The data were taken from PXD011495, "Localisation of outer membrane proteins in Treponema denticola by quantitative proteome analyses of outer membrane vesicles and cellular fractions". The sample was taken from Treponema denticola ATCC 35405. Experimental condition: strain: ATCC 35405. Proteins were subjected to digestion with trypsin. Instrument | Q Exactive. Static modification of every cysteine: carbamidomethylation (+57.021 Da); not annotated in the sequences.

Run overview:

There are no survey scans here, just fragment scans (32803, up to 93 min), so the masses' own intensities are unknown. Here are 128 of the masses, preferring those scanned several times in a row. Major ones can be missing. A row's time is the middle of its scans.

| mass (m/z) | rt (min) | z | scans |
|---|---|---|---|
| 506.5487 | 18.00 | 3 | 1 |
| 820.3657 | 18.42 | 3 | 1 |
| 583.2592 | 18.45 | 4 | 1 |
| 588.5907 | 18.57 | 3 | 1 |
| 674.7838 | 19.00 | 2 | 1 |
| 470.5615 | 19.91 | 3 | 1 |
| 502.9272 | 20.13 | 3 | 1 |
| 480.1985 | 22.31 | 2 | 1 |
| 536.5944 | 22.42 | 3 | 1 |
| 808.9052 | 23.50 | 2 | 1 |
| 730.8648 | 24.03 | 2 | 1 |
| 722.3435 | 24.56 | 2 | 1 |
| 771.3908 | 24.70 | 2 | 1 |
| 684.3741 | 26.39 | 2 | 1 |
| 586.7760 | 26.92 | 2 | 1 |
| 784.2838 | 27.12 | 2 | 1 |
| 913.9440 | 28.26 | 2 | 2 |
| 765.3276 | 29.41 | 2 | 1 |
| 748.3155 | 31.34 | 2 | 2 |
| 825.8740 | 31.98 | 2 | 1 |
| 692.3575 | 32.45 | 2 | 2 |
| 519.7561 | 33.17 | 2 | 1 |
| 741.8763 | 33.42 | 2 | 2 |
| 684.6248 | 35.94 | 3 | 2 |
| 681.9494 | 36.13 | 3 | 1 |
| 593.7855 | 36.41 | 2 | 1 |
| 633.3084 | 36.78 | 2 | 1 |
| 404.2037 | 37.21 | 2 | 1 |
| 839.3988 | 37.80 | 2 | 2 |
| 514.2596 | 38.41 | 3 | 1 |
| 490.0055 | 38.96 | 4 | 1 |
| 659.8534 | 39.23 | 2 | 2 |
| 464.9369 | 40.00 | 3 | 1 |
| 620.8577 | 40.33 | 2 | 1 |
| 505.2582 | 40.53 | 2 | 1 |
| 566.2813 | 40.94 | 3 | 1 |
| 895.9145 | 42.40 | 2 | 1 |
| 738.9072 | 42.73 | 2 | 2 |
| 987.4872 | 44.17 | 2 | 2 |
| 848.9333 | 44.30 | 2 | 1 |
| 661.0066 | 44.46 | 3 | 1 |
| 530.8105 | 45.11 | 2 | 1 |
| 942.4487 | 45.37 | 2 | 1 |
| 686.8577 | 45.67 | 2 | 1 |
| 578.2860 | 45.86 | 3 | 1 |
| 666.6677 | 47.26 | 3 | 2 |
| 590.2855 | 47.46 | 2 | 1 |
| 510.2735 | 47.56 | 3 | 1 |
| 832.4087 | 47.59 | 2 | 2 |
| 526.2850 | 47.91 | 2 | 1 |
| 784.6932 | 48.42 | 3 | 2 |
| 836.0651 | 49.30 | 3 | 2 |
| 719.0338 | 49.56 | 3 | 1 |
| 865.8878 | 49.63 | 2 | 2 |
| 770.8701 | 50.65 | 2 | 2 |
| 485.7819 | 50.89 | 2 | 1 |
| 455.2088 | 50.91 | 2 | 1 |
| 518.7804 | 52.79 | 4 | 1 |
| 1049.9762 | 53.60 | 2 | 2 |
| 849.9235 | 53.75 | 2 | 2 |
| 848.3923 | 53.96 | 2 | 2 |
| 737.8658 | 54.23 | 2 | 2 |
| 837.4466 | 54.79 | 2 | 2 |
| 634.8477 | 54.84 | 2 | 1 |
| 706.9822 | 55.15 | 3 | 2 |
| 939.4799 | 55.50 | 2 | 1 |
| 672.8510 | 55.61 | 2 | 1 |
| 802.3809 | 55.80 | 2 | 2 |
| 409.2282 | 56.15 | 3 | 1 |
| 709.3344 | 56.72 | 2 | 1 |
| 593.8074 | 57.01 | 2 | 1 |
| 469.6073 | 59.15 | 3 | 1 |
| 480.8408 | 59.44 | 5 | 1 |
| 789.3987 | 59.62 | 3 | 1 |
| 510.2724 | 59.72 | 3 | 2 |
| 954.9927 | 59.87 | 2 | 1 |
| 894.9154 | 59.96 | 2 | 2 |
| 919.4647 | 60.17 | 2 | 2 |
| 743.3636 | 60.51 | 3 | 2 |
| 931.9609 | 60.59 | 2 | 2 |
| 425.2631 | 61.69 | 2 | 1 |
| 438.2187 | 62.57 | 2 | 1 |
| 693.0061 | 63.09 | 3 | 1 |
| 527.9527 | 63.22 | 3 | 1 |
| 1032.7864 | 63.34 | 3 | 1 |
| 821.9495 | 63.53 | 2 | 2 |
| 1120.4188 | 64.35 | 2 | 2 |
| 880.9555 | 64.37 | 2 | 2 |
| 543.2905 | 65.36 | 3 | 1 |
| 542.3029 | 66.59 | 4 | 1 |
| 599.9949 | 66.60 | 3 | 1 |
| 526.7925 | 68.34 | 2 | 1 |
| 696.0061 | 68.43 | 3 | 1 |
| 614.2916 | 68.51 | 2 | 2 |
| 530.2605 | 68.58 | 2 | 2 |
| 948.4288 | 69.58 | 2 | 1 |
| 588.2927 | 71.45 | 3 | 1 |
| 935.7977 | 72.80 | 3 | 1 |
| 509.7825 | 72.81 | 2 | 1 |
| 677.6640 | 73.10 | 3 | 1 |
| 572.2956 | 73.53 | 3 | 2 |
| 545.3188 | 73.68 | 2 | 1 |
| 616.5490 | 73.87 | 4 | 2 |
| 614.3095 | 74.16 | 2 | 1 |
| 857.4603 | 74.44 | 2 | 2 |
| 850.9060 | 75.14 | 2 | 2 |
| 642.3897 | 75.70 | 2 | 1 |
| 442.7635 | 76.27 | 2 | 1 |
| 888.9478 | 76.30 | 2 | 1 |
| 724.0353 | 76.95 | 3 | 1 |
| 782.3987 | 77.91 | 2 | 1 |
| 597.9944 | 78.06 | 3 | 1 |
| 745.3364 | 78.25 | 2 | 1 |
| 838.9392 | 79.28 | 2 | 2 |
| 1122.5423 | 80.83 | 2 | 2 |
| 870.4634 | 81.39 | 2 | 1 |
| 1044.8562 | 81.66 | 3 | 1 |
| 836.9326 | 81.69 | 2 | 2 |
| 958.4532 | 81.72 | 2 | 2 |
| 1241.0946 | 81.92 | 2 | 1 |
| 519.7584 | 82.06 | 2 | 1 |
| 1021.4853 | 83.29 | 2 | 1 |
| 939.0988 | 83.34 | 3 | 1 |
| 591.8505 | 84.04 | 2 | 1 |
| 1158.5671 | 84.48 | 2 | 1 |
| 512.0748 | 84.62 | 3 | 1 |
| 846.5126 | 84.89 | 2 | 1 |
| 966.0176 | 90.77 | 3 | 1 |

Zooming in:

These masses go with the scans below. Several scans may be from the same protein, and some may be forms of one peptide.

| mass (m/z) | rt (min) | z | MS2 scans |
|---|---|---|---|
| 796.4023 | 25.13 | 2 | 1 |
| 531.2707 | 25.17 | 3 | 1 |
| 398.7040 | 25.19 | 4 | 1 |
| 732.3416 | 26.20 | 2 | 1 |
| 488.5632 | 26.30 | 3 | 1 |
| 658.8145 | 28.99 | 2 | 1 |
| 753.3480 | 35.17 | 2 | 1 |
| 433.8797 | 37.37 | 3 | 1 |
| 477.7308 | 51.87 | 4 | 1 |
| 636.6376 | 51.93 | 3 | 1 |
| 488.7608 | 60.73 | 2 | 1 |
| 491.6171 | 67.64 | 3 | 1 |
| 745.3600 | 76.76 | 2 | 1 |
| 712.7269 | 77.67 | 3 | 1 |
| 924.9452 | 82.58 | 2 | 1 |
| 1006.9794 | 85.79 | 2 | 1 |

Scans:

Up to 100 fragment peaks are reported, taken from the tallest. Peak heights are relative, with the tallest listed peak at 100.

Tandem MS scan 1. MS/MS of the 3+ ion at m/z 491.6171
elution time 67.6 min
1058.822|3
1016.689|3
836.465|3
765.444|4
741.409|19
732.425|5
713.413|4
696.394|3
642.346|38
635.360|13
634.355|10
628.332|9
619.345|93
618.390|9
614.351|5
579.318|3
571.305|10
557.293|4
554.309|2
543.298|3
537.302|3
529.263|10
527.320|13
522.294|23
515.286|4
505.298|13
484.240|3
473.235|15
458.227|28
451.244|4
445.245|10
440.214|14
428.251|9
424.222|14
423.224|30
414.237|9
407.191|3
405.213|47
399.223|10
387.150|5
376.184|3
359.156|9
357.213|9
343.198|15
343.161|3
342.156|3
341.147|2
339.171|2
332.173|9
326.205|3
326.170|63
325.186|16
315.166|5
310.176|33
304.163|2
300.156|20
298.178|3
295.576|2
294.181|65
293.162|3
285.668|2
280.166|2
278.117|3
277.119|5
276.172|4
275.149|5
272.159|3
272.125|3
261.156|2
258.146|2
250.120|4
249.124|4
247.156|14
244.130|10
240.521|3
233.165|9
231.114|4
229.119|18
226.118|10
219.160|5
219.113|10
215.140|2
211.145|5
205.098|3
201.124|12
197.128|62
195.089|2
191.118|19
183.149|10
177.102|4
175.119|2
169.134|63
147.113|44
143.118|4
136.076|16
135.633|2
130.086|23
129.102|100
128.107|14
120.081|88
Annotation: 147.113 y1 +K; 294.181 y2 +F; 423.224 y3 +E; 522.294 y4 +V; 619.345 y5 +P; 310.176 y5^2; 732.425 y6 +I; 343.198 b3 +VDK; 458.227 b4 +D; 571.305 b5 +I; 642.346 b6 +A; 741.409 b7 +V; 129.102 y1-18; 130.086 y1-17; 276.172 y2-18; 405.213 y3-18; 325.186 b3-18; 326.170 b3-17; 440.214 b4-18; 614.351 a6; 169.134 internal-PV-28; 183.149 internal-IP-28; 197.128 internal-PV; 201.124 internal-DI-28; 211.145 internal-IP; 229.119 internal-DI; 244.130 internal-DK; 249.124 internal-EF-28; 277.119 internal-EF; 300.156 internal-DIA; 357.213 internal-KDI; 359.156 internal-DKD; 376.184 internal-VEF; 399.223 internal-DIAV; 428.251 internal-KDIA; 120.081 immonium F
Suggested sequence: VDKDIAVIPVEFK (confidence 99%)
Source protein: DUF4139 domain-containing protein (TDE_1089, Q73NR3)

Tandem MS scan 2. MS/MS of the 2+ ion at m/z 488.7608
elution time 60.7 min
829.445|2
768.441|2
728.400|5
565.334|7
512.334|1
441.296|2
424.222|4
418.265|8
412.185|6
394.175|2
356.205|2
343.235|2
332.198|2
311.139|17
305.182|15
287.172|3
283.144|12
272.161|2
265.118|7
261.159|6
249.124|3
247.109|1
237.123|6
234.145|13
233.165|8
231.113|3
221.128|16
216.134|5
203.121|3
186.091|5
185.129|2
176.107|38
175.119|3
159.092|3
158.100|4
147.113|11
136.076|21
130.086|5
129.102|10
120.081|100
Annotation: 147.113 y1 +K; 234.145 y2 +S; 305.182 y3 +A; 418.265 y4 +L; 565.334 y5 +F; 728.400 y6 +Y; 829.445 y7 +T; 249.124 b2 +FT; 412.185 b3 +Y; 129.102 y1-18; 130.086 y1-17; 216.134 y2-18; 287.172 y3-18; 231.113 b2-18; 394.175 b3-18; 221.128 a2; 185.129 internal-LA; 233.165 internal-FL-28; 237.123 internal-TY-28; 247.109 internal-TY-18; 261.159 internal-FL; 265.118 internal-TY; 272.161 internal-LAS; 283.144 internal-YF-28; 311.139 internal-YF; 332.198 internal-FLA; 424.222 internal-YFL; 120.081 immonium F; 136.076 immonium Y
Suggested sequence: FTYFLASK (confidence 99%)
Source protein: DUF4139 domain-containing protein (TDE_1089, Q73NR3)

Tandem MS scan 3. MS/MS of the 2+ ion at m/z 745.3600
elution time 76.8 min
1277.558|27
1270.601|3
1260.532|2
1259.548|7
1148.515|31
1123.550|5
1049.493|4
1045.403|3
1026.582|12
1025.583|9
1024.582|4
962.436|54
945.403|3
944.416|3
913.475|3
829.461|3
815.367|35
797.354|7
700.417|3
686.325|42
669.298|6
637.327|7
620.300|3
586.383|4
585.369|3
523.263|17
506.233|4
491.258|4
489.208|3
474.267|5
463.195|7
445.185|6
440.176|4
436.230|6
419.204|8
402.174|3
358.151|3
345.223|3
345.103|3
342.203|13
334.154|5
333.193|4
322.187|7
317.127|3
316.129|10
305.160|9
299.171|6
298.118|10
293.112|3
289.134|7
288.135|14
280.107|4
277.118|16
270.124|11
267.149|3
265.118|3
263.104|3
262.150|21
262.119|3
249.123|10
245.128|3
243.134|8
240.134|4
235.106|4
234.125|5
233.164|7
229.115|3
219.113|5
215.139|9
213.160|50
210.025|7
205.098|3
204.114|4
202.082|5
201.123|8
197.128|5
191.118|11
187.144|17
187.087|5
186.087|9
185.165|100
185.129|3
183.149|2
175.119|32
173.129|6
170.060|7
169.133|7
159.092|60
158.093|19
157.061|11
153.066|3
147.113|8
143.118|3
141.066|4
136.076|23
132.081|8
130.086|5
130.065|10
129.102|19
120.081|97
Annotation: 175.119 y1 +R; 322.187 y2 +F; 436.230 y3 +N; 523.263 y4 +S; 686.325 y5 +Y; 815.367 y6 +E; 962.436 y7 +F; 1148.515 y8 +W; 1277.558 y9 +E; 213.160 b2 +VI; 342.203 b3 +E; 158.093 y1-17; 305.160 y2-17; 419.204 y3-17; 506.233 y4-17; 669.298 y5-17; 797.354 y6-18; 944.416 y7-18; 945.403 y7-17; 1259.548 y9-18; 1260.532 y9-17; 185.165 a2; 202.082 internal-SN; 215.139 internal-IE-28; 234.125 internal-NF-28; 243.134 internal-IE; 249.123 internal-FE-28; 262.119 internal-NF; 265.118 internal-EY-28; 277.118 internal-FE; 288.135 internal-EW-28; 293.112 internal-EY; 298.118 internal-EW-18; 316.129 internal-EW; 334.154 internal-WF; 445.185 internal-EWF-18; 463.195 internal-EWF; 120.081 immonium F; 136.076 immonium Y; 159.092 immonium W
Suggested sequence: VIEWFEYSNFR (confidence 99%)
Source protein: DUF4139 domain-containing protein (TDE_1089, Q73NR3)

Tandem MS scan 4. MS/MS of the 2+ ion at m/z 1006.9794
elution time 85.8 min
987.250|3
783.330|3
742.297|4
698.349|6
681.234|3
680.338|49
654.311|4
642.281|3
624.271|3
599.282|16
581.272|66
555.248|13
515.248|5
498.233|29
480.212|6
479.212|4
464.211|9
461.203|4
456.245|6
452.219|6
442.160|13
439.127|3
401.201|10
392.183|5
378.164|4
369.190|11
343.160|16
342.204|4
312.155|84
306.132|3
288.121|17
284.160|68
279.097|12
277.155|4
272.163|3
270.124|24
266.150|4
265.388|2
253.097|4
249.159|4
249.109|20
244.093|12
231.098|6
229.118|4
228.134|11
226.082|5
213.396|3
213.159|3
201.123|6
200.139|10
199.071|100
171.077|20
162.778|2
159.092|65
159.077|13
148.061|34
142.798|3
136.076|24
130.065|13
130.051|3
Annotation: 148.061 y1 +E; 249.109 y2 +T; 306.132 y3 +G; 199.071 b2 +[Delta:H(2)C(2)]-DG; 312.155 b3 +I; 498.233 b4 +W; 599.282 b5 +T; 698.349 b6 +V; 130.051 y1-18; 231.098 y2-18; 288.121 y3-18; 401.201 y4-18; 515.248 y5-18; 581.272 b5-18; 680.338 b6-18; 171.077 a2; 284.160 a3; 159.077 internal-GT; 200.139 internal-NL-28; 201.123 internal-TV; 213.159 internal-IV; 226.082 internal-EN-18; 228.134 internal-NL; 229.118 internal-VE; 244.093 internal-EN; 249.159 internal-YI-28; 272.163 internal-LGT; 277.155 internal-YI; 279.097 internal-YD; 342.204 internal-IVE; 343.160 internal-VEN; 378.164 internal-VYD; 392.183 internal-DYI; 442.160 internal-YDY; 456.245 internal-IVEN; 479.212 internal-TVYD; 555.248 internal-YDYI; 136.076 immonium Y; 159.092 immonium W
Suggested sequence: [Delta:H(2)C(2)]-DGIWTVYDYIVENLGTE (confidence 90%)
Source protein: DUF4139 domain-containing protein (TDE_1089, Q73NR3)

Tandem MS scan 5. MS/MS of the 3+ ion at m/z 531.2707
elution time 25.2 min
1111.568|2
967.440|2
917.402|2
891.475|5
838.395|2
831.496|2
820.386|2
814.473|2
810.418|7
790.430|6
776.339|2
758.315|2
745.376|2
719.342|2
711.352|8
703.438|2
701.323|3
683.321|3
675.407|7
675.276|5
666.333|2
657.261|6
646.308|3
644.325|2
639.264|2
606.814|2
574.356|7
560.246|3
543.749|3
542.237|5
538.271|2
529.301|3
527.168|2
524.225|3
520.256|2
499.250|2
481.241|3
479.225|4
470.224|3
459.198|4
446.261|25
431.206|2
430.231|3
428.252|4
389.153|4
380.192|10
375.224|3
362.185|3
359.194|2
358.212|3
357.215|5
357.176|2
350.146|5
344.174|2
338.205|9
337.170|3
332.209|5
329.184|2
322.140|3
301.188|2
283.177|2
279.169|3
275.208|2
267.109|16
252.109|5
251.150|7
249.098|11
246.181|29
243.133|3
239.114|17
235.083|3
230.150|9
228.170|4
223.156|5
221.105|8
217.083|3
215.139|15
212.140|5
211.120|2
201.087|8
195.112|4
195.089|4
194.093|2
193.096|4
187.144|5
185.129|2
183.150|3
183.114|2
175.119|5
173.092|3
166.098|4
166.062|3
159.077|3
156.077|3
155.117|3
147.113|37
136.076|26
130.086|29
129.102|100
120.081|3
Annotation: 147.113 y1 +K; 246.181 y2 +V; 375.224 y3 +E; 446.261 y4 +A; 574.356 y5 +K; 675.407 y6 +T; 338.205 y6^2; 790.430 y7 +D; 891.475 y8 +T; 1111.568 y10 +GY; 606.814 y11^2 +T; 243.133 b2 +IE; 380.192 b3 +H; 481.241 b4 +T; 701.323 b6 +GY; 917.402 b8 +TD; 459.198 b8^2; 129.102 y1-18; 130.086 y1-17; 228.170 y2-18; 357.215 y3-18; 428.252 y4-18; 279.169 y5-17^2; 666.333 y12-18^2; 362.185 b3-18; 520.256 b5-18; 683.321 b6-18; 215.139 a2; 283.177 internal-TKA-18; 301.188 internal-TKA; 322.140 internal-TGY; 329.184 internal-KAE; 430.231 internal-TKAE; 136.076 immonium Y
Suggested sequence: IEHTGYTDTKAEVK (confidence 99%)
Source protein: DUF4139 domain-containing protein (TDE_1089, Q73NR3)

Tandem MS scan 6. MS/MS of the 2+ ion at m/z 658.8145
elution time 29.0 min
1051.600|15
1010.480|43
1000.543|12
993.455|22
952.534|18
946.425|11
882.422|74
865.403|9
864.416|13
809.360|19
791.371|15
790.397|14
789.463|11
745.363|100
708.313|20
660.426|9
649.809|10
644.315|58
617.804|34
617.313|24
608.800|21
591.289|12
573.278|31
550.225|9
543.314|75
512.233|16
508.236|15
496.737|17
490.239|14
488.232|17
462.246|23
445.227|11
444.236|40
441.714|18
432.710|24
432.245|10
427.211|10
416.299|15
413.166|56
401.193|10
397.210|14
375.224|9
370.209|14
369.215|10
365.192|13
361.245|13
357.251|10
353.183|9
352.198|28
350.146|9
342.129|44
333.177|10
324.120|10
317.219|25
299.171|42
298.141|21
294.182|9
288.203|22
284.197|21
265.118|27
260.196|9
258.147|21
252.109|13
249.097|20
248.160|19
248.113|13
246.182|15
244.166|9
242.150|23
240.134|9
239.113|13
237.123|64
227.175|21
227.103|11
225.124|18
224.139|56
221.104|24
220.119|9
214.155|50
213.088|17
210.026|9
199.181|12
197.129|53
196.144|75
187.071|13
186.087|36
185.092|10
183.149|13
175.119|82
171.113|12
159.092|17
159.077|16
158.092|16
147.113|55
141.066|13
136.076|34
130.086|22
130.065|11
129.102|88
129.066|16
Annotation: 175.119 y1 +R; 508.236 y3 +WM[Oxidation]; 708.313 y5 +AE; 809.360 y6 +T; 946.425 y7 +H; 242.150 b2 +QL; 370.209 b3 +Q; 158.092 y1-17; 444.236 y3-64; 573.278 y4-64; 644.315 y5-64; 745.363 y6-64; 882.422 y7-64; 1010.480 y8-64; 224.139 b2-18; 225.124 b2-17; 352.198 b3-18; 353.183 b3-17; 490.239 b4-17; 591.289 b5-17; 791.371 b7-17; 214.155 a2; 159.092 immonium W
Suggested sequence: QLQHTAEWM[Oxidation]R as its M+1 isotope (confidence 80%); else QLQHTAEW[Oxidation]MR as its M+1 isotope (confidence 20%)
The site of the modification is ambiguous.
Source protein: DUF4139 domain-containing protein (TDE_1089, Q73NR3)

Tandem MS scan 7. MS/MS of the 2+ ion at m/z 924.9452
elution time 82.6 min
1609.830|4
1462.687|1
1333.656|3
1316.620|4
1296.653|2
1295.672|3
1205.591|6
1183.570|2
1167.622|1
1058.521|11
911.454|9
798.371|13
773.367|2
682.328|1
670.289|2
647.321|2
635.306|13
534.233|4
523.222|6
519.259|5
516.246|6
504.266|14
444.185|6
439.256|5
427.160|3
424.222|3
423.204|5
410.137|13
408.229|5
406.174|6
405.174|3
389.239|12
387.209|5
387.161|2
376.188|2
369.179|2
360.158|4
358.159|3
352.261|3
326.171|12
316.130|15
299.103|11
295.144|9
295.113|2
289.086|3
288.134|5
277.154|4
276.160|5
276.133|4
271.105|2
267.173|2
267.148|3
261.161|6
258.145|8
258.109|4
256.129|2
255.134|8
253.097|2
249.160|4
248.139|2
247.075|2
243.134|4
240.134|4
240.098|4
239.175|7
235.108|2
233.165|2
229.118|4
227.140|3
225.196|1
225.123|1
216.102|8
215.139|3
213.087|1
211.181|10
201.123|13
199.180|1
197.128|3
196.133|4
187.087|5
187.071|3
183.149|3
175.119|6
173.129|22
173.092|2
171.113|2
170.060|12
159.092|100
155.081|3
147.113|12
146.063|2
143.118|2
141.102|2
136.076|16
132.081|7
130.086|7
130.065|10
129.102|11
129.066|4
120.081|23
Annotation: 147.113 y1 +K; 389.239 y3 +LE; 504.266 y4 +D; 635.306 y5 +M; 798.371 y6 +Y; 911.454 y7 +L; 1058.521 y8 +F; 1205.591 y9 +F; 1333.656 y10 +Q; 1462.687 y11 +E; 201.123 b2 +SL; 516.246 b4 +WE; 129.102 y1-18; 130.086 y1-17; 258.145 y2-18; 1316.620 y10-17; 773.367 b6-18; 173.129 a2; 215.139 internal-LE-28; 225.123 internal-LE-18; 229.118 internal-DL; 233.165 internal-FL-28; 240.098 internal-EQ-18; 243.134 internal-LE; 247.075 internal-MD; 248.139 internal-QF-28; 249.160 internal-LY-28; 258.109 internal-EQ; 261.161 internal-FL; 267.148 internal-FF-28; 276.133 internal-QF; 277.154 internal-LY; 288.134 internal-WE-28; 295.113 internal-YM; 295.144 internal-FF; 316.130 internal-WE; 358.159 internal-DLE; 360.158 internal-MDL; 405.174 internal-EQF; 408.229 internal-FFL; 410.137 internal-YMD; 423.204 internal-QFF; 424.222 internal-FLY; 444.185 internal-WEQ; 523.222 internal-LYMD; 120.081 immonium F; 136.076 immonium Y; 159.092 immonium W
Suggested sequence: SLWEQFFLYMDLEK (confidence 99%)
Source protein: DUF4139 domain-containing protein (TDE_1089, Q73NR3)

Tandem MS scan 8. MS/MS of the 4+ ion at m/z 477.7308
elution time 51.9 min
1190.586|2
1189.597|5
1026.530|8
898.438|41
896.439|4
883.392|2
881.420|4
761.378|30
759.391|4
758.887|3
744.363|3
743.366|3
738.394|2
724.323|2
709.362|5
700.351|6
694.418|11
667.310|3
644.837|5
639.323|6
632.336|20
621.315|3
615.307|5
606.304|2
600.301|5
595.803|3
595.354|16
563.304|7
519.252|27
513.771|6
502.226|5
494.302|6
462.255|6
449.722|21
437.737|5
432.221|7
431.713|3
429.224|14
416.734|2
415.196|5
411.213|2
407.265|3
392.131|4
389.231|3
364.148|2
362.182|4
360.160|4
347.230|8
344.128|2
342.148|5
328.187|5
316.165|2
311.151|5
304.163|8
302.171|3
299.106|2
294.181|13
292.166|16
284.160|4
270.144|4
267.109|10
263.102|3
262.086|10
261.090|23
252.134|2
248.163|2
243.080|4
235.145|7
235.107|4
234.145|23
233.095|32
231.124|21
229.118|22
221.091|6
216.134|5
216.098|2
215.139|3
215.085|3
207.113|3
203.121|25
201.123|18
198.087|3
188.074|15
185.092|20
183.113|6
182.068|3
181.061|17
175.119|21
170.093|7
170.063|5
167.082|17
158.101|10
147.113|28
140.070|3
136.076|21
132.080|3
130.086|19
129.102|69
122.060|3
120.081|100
Annotation: 175.119 y1 +R; 304.163 y2 +E; 432.221 y3 +Q; 519.252 y4 +S; 632.336 y5 +L; 761.378 y6 +E; 898.438 y7 +H; 449.722 y7^2; 1026.530 y8 +K; 513.771 y8^2; 1189.597 y9 +Y; 644.837 y10^2 +V; 709.362 y11^2 +E; 758.887 y12^2 +V; 261.090 b2 +ME; 392.131 b3 +M; 415.196 y3-17; 502.226 y4-17; 615.307 y5-17; 743.366 y6-18; 881.420 y7-17; 700.351 y11-18^2; 243.080 b2-18; 233.095 a2; 328.187 internal-VEV; 342.148 internal-EMV-18; 360.160 internal-EMV; 429.224 internal-YKH; 136.076 immonium Y; 759.391 y12^2 iso1
Suggested sequence: MEMVEVYKHELSQER (confidence 99%)
Source protein: DUF4139 domain-containing protein (TDE_1089, Q73NR3)

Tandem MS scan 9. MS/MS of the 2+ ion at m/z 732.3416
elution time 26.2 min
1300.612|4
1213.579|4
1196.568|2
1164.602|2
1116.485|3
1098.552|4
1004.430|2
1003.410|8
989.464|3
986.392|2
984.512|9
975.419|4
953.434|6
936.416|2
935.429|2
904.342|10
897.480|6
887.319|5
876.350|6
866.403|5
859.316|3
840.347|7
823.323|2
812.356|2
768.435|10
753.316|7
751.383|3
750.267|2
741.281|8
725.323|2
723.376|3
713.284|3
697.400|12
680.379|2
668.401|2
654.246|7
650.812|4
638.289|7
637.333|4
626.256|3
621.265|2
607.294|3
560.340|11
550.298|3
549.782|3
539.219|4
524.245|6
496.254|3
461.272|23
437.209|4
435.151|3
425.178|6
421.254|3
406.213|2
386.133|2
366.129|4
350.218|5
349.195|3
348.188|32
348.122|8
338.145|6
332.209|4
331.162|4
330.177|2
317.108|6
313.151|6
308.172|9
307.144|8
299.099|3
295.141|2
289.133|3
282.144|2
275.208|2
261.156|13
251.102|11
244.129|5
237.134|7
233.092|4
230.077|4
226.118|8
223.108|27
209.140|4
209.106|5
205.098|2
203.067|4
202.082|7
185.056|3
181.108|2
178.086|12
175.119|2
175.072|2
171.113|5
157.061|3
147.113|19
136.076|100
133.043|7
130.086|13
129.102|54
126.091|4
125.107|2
Annotation: 147.113 y1 +K; 261.156 y2 +N; 348.188 y3 +S; 461.272 y4 +I; 560.340 y5 +V; 697.400 y6 +H; 768.435 y7 +A; 897.480 y8 +E; 984.512 y9 +S; 1098.552 y10 +N; 549.782 y10^2; 1213.579 y11 +D; 607.294 y11^2; 1300.612 y12 +S; 650.812 y12^2; 251.102 b2 +YS; 366.129 b3 +D; 904.342 b8; 1003.410 b9 +V; 1116.485 b10 +I; 129.102 y1-18; 130.086 y1-17; 244.129 y2-17; 330.177 y3-18; 331.162 y3-17; 680.379 y6-17; 233.092 b2-18; 348.122 b3-18; 887.319 b8-17; 986.392 b9-17; 223.108 a2; 876.350 a8; 975.419 a9; 175.072 internal-SD-28; 185.056 internal-SD-18; 202.082 internal-NS; 203.067 internal-SD; 209.140 internal-HV-28; 230.077 internal-DN; 237.134 internal-HV; 299.099 internal-SDN-18; 308.172 internal-AHV; 317.108 internal-SDN; 338.145 internal-EAH; 350.218 internal-HVI; 421.254 internal-AHVI; 425.178 internal-SEAH; 136.076 immonium Y
Suggested sequence: YSDNSEAHVISNK (confidence 99%)
Source protein: DUF4139 domain-containing protein (TDE_1089, Q73NR3)

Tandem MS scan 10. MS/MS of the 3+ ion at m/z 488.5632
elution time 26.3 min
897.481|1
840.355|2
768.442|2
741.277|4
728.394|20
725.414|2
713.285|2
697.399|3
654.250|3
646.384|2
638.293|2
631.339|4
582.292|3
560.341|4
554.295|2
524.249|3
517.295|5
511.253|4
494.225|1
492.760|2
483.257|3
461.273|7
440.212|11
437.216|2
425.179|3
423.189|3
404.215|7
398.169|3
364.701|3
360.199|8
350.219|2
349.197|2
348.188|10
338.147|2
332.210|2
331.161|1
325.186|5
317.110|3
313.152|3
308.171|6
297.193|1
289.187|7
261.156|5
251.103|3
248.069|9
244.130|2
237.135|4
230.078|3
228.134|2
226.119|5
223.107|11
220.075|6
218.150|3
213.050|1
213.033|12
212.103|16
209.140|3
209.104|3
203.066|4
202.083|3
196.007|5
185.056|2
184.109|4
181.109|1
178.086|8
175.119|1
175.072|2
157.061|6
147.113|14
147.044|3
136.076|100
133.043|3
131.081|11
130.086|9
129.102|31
The same neutral mass as scan 9, in a different charge state and at about the same time. Recurring here: that scan's y1, y2, y3, y4, y5, y6, y7 and y8.
Annotation: 147.113 y1 +K; 261.156 y2 +N; 131.081 y2^2; 348.188 y3 +S; 461.273 y4 +I; 560.341 y5 +V; 697.399 y6 +H; 768.442 y7 +A; 897.481 y8 +E; 492.760 y9^2 +S; 251.103 b2 +YS; 129.102 y1-18; 130.086 y1-17; 244.130 y2-17; 331.161 y3-17; 223.107 a2; 175.072 internal-SD-28; 181.109 internal-AH-28; 185.056 internal-SD-18; 202.083 internal-NS; 203.066 internal-SD; 209.104 internal-AH; 209.140 internal-HV-28; 230.078 internal-DN; 237.135 internal-HV; 308.171 internal-AHV; 317.110 internal-SDN; 338.147 internal-EAH; 350.219 internal-HVI; 425.179 internal-SEAH; 437.216 internal-EAHV; 136.076 immonium Y
Suggested sequence: YSDNSEAHVISNK (confidence 99%)
Source protein: DUF4139 domain-containing protein (TDE_1089, Q73NR3)

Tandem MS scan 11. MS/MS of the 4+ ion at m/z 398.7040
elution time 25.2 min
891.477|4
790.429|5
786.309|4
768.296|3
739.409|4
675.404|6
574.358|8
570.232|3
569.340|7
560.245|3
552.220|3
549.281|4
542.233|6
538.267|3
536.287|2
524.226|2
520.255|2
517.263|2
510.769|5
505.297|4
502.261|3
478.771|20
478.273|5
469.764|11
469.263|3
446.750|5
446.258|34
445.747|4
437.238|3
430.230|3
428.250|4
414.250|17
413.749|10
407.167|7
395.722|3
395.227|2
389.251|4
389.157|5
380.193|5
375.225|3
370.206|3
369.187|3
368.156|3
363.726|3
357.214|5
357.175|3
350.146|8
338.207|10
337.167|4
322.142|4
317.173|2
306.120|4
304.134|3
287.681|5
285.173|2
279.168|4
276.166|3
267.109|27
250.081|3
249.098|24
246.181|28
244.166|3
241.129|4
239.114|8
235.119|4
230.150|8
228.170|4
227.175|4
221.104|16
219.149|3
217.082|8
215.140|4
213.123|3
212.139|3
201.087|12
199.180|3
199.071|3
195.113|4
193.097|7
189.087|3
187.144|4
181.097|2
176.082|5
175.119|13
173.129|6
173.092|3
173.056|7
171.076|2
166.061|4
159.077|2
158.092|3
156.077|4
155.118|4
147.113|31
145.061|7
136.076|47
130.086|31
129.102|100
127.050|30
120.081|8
The same neutral mass as scan 5, in a different charge state and at about the same time. Recurring here: scan 5's y2, y3, y4, y5, y6, y6^2, y7 and y8.
Annotation: 147.113 y1 +K; 246.181 y2 +V; 375.225 y3 +E; 446.258 y4 +A; 574.358 y5 +K; 287.681 y5^2; 675.404 y6 +T; 338.207 y6^2; 790.429 y7 +D; 395.722 y7^2; 891.477 y8 +T; 380.193 b3 +IEH; 538.267 b5 +TG; 129.102 y1-18; 130.086 y1-17; 228.170 y2-18; 357.214 y3-18; 428.250 y4-18; 279.168 y5-17^2; 437.238 y8-18^2; 520.255 b5-18; 215.140 a2; 322.142 internal-TGY; 350.146 internal-EHT-18; 368.156 internal-EHT; 430.230 internal-TKAE; 136.076 immonium Y
Suggested sequence: IEHTGYTDTKAEVK (confidence 99%)
Source protein: DUF4139 domain-containing protein (TDE_1089, Q73NR3)

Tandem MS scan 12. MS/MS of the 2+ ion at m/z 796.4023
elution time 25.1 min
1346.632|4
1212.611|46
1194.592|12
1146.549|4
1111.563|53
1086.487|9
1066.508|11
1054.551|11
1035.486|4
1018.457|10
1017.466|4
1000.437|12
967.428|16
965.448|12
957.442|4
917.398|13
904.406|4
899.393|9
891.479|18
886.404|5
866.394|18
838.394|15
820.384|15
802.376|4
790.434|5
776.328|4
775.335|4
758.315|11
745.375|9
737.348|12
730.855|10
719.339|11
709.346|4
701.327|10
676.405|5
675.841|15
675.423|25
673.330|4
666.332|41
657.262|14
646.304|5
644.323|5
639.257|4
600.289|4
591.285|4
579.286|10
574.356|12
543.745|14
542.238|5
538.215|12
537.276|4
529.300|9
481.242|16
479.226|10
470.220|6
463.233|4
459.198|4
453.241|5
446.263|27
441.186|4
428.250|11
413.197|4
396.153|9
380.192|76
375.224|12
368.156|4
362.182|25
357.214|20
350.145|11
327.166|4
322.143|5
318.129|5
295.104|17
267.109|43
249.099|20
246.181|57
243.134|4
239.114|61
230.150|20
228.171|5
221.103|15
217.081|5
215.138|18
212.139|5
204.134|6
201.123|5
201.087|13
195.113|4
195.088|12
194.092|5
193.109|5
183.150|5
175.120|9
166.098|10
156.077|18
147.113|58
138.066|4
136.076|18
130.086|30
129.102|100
Same neutral mass as scan 5, at another charge and at about the same time. Recurring here: scan 5's y1, y2, y3, y4, y5, y7, y8 and y10.
Annotation: 147.113 y1 +K; 246.181 y2 +V; 375.224 y3 +E; 446.263 y4 +A; 574.356 y5 +K; 790.434 y7 +DT; 891.479 y8 +T; 1054.551 y9 +Y; 1111.563 y10 +G; 1212.611 y11 +T; 243.134 b2 +IE; 380.192 b3 +H; 481.242 b4 +T; 701.327 b6 +GY; 802.376 b7 +T; 917.398 b8 +D; 459.198 b8^2; 1018.457 b9 +T; 1146.549 b10 +K; 1346.632 b12 +AE; 129.102 y1-18; 130.086 y1-17; 228.171 y2-18; 357.214 y3-18; 428.250 y4-18; 1194.592 y11-18; 666.332 y12-18^2; 730.855 y13-18^2; 362.182 b3-18; 463.233 b4-18; 899.393 b8-18; 1000.437 b9-18; 600.289 b11-18^2; 215.138 a2; 673.330 a6; 201.087 internal-AE; 212.139 internal-TK-18; 217.081 internal-TD; 221.103 internal-HT-18; 230.150 internal-TK; 239.114 internal-HT; 249.099 internal-EH-18; 267.109 internal-EH; 318.129 internal-TDT; 350.145 internal-EHT-18; 368.156 internal-EHT; 136.076 immonium Y
Suggested sequence: IEHTGYTDTKAEVK (confidence 99%)
Source protein: DUF4139 domain-containing protein (TDE_1089, Q73NR3)

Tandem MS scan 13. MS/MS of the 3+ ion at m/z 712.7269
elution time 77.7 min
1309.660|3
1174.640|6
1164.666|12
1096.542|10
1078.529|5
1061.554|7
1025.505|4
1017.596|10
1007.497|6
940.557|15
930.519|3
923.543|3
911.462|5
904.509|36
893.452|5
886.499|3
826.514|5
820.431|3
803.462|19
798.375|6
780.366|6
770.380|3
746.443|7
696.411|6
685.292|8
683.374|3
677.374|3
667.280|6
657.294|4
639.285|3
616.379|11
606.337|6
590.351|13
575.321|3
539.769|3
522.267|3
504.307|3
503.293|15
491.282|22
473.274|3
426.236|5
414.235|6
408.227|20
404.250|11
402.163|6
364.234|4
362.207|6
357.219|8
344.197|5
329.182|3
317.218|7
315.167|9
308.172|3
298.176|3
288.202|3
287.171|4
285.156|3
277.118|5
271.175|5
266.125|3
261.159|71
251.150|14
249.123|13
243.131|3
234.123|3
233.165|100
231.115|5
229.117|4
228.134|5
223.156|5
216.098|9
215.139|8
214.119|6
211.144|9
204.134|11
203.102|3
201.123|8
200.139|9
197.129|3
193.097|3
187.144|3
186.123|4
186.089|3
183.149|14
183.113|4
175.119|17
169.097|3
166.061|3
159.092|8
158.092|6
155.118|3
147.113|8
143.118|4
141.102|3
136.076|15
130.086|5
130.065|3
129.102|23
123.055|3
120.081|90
Annotation: none
Suggested sequence: no reliable match

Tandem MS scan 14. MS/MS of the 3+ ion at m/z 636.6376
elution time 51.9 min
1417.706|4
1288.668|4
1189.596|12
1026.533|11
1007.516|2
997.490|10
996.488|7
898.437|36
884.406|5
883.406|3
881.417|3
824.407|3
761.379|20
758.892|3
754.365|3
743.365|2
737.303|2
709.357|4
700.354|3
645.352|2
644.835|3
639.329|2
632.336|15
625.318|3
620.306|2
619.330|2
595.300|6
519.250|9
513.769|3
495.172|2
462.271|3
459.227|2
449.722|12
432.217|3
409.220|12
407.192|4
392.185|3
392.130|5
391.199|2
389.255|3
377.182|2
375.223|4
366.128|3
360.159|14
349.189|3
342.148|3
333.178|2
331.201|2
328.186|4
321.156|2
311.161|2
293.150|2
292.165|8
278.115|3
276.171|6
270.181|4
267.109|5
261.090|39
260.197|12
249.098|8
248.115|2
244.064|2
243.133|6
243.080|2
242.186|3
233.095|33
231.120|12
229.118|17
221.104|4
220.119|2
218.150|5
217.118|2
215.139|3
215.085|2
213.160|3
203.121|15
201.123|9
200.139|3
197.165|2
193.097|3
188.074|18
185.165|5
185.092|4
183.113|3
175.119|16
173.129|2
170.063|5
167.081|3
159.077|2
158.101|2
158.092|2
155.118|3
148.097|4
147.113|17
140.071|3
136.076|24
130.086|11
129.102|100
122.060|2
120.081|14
The same neutral mass as scan 8, in a different charge state and at about the same time. Shared peaks include that scan's y7, y7^2, y8, y8^2, y9, y10^2, y11^2 and y12^2.
Annotation: 175.119 y1 +R; 432.217 y3 +QE; 519.250 y4 +S; 632.336 y5 +L; 761.379 y6 +E; 898.437 y7 +H; 449.722 y7^2; 1026.533 y8 +K; 513.769 y8^2; 1189.596 y9 +Y; 595.300 y9^2; 1288.668 y10 +V; 644.835 y10^2; 1417.706 y11 +E; 709.357 y11^2; 758.892 y12^2 +V; 824.407 y13^2 +M; 261.090 b2 +ME; 392.130 b3 +M; 158.092 y1-17; 743.365 y6-18; 881.417 y7-17; 700.354 y11-18^2; 243.080 b2-18; 233.095 a2; 328.186 internal-VEV; 342.148 internal-EMV-18; 360.159 internal-EMV; 459.227 internal-MVEV; 136.076 immonium Y
Suggested sequence: MEMVEVYKHELSQER (confidence 99%)
Source protein: DUF4139 domain-containing protein (TDE_1089, Q73NR3)

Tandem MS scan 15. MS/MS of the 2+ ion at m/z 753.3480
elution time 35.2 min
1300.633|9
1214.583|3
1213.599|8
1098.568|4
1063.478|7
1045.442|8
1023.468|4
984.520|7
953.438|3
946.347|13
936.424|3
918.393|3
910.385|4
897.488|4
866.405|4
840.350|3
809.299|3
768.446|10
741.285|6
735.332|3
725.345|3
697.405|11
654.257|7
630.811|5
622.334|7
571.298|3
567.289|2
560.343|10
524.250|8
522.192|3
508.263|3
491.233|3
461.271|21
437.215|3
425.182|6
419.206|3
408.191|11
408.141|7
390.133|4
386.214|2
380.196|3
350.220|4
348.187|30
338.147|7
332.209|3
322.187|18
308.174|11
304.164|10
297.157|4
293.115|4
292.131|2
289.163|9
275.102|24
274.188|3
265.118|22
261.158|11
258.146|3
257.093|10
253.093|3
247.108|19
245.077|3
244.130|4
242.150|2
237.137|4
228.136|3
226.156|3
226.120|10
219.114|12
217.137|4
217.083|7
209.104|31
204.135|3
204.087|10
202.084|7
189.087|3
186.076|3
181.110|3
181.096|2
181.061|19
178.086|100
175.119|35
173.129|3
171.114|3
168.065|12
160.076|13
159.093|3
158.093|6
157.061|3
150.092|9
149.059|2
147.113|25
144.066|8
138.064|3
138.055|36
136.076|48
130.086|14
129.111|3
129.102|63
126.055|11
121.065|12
Compared with scan 9, this peptide measures about 42.01 Da heavier. Shared peaks include that scan's y5, y6, y7, y8, y9, y10, y11 and y12. Moved by the same mass: that scan's b2 to 293.115, b3 to 408.141, b8 to 946.347, b9 to 1045.442.
Annotation: 147.113 y1 +K; 261.158 y2 +N; 348.187 y3 +S; 461.271 y4 +I; 560.343 y5 +V; 697.405 y6 +H; 768.446 y7 +A; 897.488 y8 +E; 984.520 y9 +S; 1098.568 y10 +N; 1213.599 y11 +D; 1300.633 y12 +S; 293.115 b2 +[Acetyl]-YS; 408.141 b3 +D; 522.192 b4 +N; 809.299 b7 +SEA; 946.347 b8 +H; 1045.442 b9 +V; 129.102 y1-18; 130.086 y1-17; 244.130 y2-17; 275.102 b2-18; 390.133 b3-18; 178.086 a1; 265.118 a2; 181.110 internal-AH-28; 189.087 internal-SE-28; 202.084 internal-NS; 209.104 internal-AH; 217.083 internal-SE; 237.137 internal-HV; 308.174 internal-AHV; 338.147 internal-EAH; 350.220 internal-HVI; 425.182 internal-SEAH; 437.215 internal-EAHV; 136.076 immonium Y
Suggested sequence: [Acetyl]-YSDNSEAHVISNK (confidence 90%)
Source protein: DUF4139 domain-containing protein (TDE_1089, Q73NR3)

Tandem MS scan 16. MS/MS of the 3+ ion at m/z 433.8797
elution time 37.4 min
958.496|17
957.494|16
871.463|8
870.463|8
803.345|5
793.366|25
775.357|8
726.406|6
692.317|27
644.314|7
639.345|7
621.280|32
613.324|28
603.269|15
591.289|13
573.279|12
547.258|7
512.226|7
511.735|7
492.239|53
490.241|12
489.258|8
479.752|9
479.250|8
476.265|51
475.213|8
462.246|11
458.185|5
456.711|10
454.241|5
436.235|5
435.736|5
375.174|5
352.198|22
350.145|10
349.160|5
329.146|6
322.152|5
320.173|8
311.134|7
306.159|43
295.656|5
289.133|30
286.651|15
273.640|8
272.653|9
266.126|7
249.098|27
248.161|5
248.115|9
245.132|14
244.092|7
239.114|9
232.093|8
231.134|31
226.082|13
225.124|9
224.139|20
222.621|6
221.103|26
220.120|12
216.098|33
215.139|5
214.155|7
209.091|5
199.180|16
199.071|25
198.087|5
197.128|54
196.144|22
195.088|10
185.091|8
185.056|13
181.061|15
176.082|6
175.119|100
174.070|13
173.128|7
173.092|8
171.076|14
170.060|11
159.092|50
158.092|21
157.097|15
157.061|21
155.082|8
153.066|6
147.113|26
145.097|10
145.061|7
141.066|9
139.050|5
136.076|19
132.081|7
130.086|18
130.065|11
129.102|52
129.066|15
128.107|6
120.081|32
Annotation: 175.119 y1 +R; 306.159 y2 +M; 492.239 y3 +W; 621.280 y4 +E; 692.317 y5 +A; 793.366 y6 +T; 158.092 y1-17; 289.133 y2-17; 475.213 y3-17; 603.269 y4-18; 775.357 y6-18; 456.711 y7-18^2; 224.139 b2-18; 225.124 b2-17; 352.198 b3-18; 489.258 b4-18; 490.241 b4-17; 245.132 b4-18^2; 591.289 b5-17; 295.656 b5-18^2; 214.155 a2; 159.092 immonium W
Suggested sequence: QLQHTAEWMR (confidence 99%)
Source protein: DUF4139 domain-containing protein (TDE_1089, Q73NR3)

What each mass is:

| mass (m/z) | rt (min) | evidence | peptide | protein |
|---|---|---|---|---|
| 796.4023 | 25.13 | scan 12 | IEHTGYTDTKAEVK | DUF4139 domain-containing protein (Q73NR3) |
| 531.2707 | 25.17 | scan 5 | IEHTGYTDTKAEVK | DUF4139 domain-containing protein (Q73NR3) |
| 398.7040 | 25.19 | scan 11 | IEHTGYTDTKAEVK | DUF4139 domain-containing protein (Q73NR3) |
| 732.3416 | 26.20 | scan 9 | YSDNSEAHVISNK | DUF4139 domain-containing protein (Q73NR3) |
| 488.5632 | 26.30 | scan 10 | YSDNSEAHVISNK | DUF4139 domain-containing protein (Q73NR3) |
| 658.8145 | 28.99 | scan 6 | QLQHTAEWM[Oxidation]R as its M+1 isotope (site uncertain) | DUF4139 domain-containing protein (Q73NR3) |
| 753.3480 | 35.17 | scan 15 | [Acetyl]-YSDNSEAHVISNK | DUF4139 domain-containing protein (Q73NR3) |
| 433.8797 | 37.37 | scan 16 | QLQHTAEWMR | DUF4139 domain-containing protein (Q73NR3) |
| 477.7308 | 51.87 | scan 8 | MEMVEVYKHELSQER | DUF4139 domain-containing protein (Q73NR3) |
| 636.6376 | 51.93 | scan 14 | MEMVEVYKHELSQER | DUF4139 domain-containing protein (Q73NR3) |
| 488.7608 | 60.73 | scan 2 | FTYFLASK | DUF4139 domain-containing protein (Q73NR3) |
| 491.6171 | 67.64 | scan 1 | VDKDIAVIPVEFK | DUF4139 domain-containing protein (Q73NR3) |
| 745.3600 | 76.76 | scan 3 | VIEWFEYSNFR | DUF4139 domain-containing protein (Q73NR3) |
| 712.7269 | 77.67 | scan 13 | unlabelled | - |
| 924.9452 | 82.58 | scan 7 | SLWEQFFLYMDLEK | DUF4139 domain-containing protein (Q73NR3) |
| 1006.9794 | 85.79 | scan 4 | [Delta:H(2)C(2)]-DGIWTVYDYIVENLGTE | DUF4139 domain-containing protein (Q73NR3) |

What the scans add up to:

- Scans 1, 2, 3, 4, 5, 6, 7, 8, 9, 10, 11, 12, 14, 15 and 16: 9 peptides of DUF4139 domain-containing protein (TDE_1089, Q73NR3). These scans cover residues 88-97, 149-161, 209-222, 243-295 and 300-324 of its 324 residues.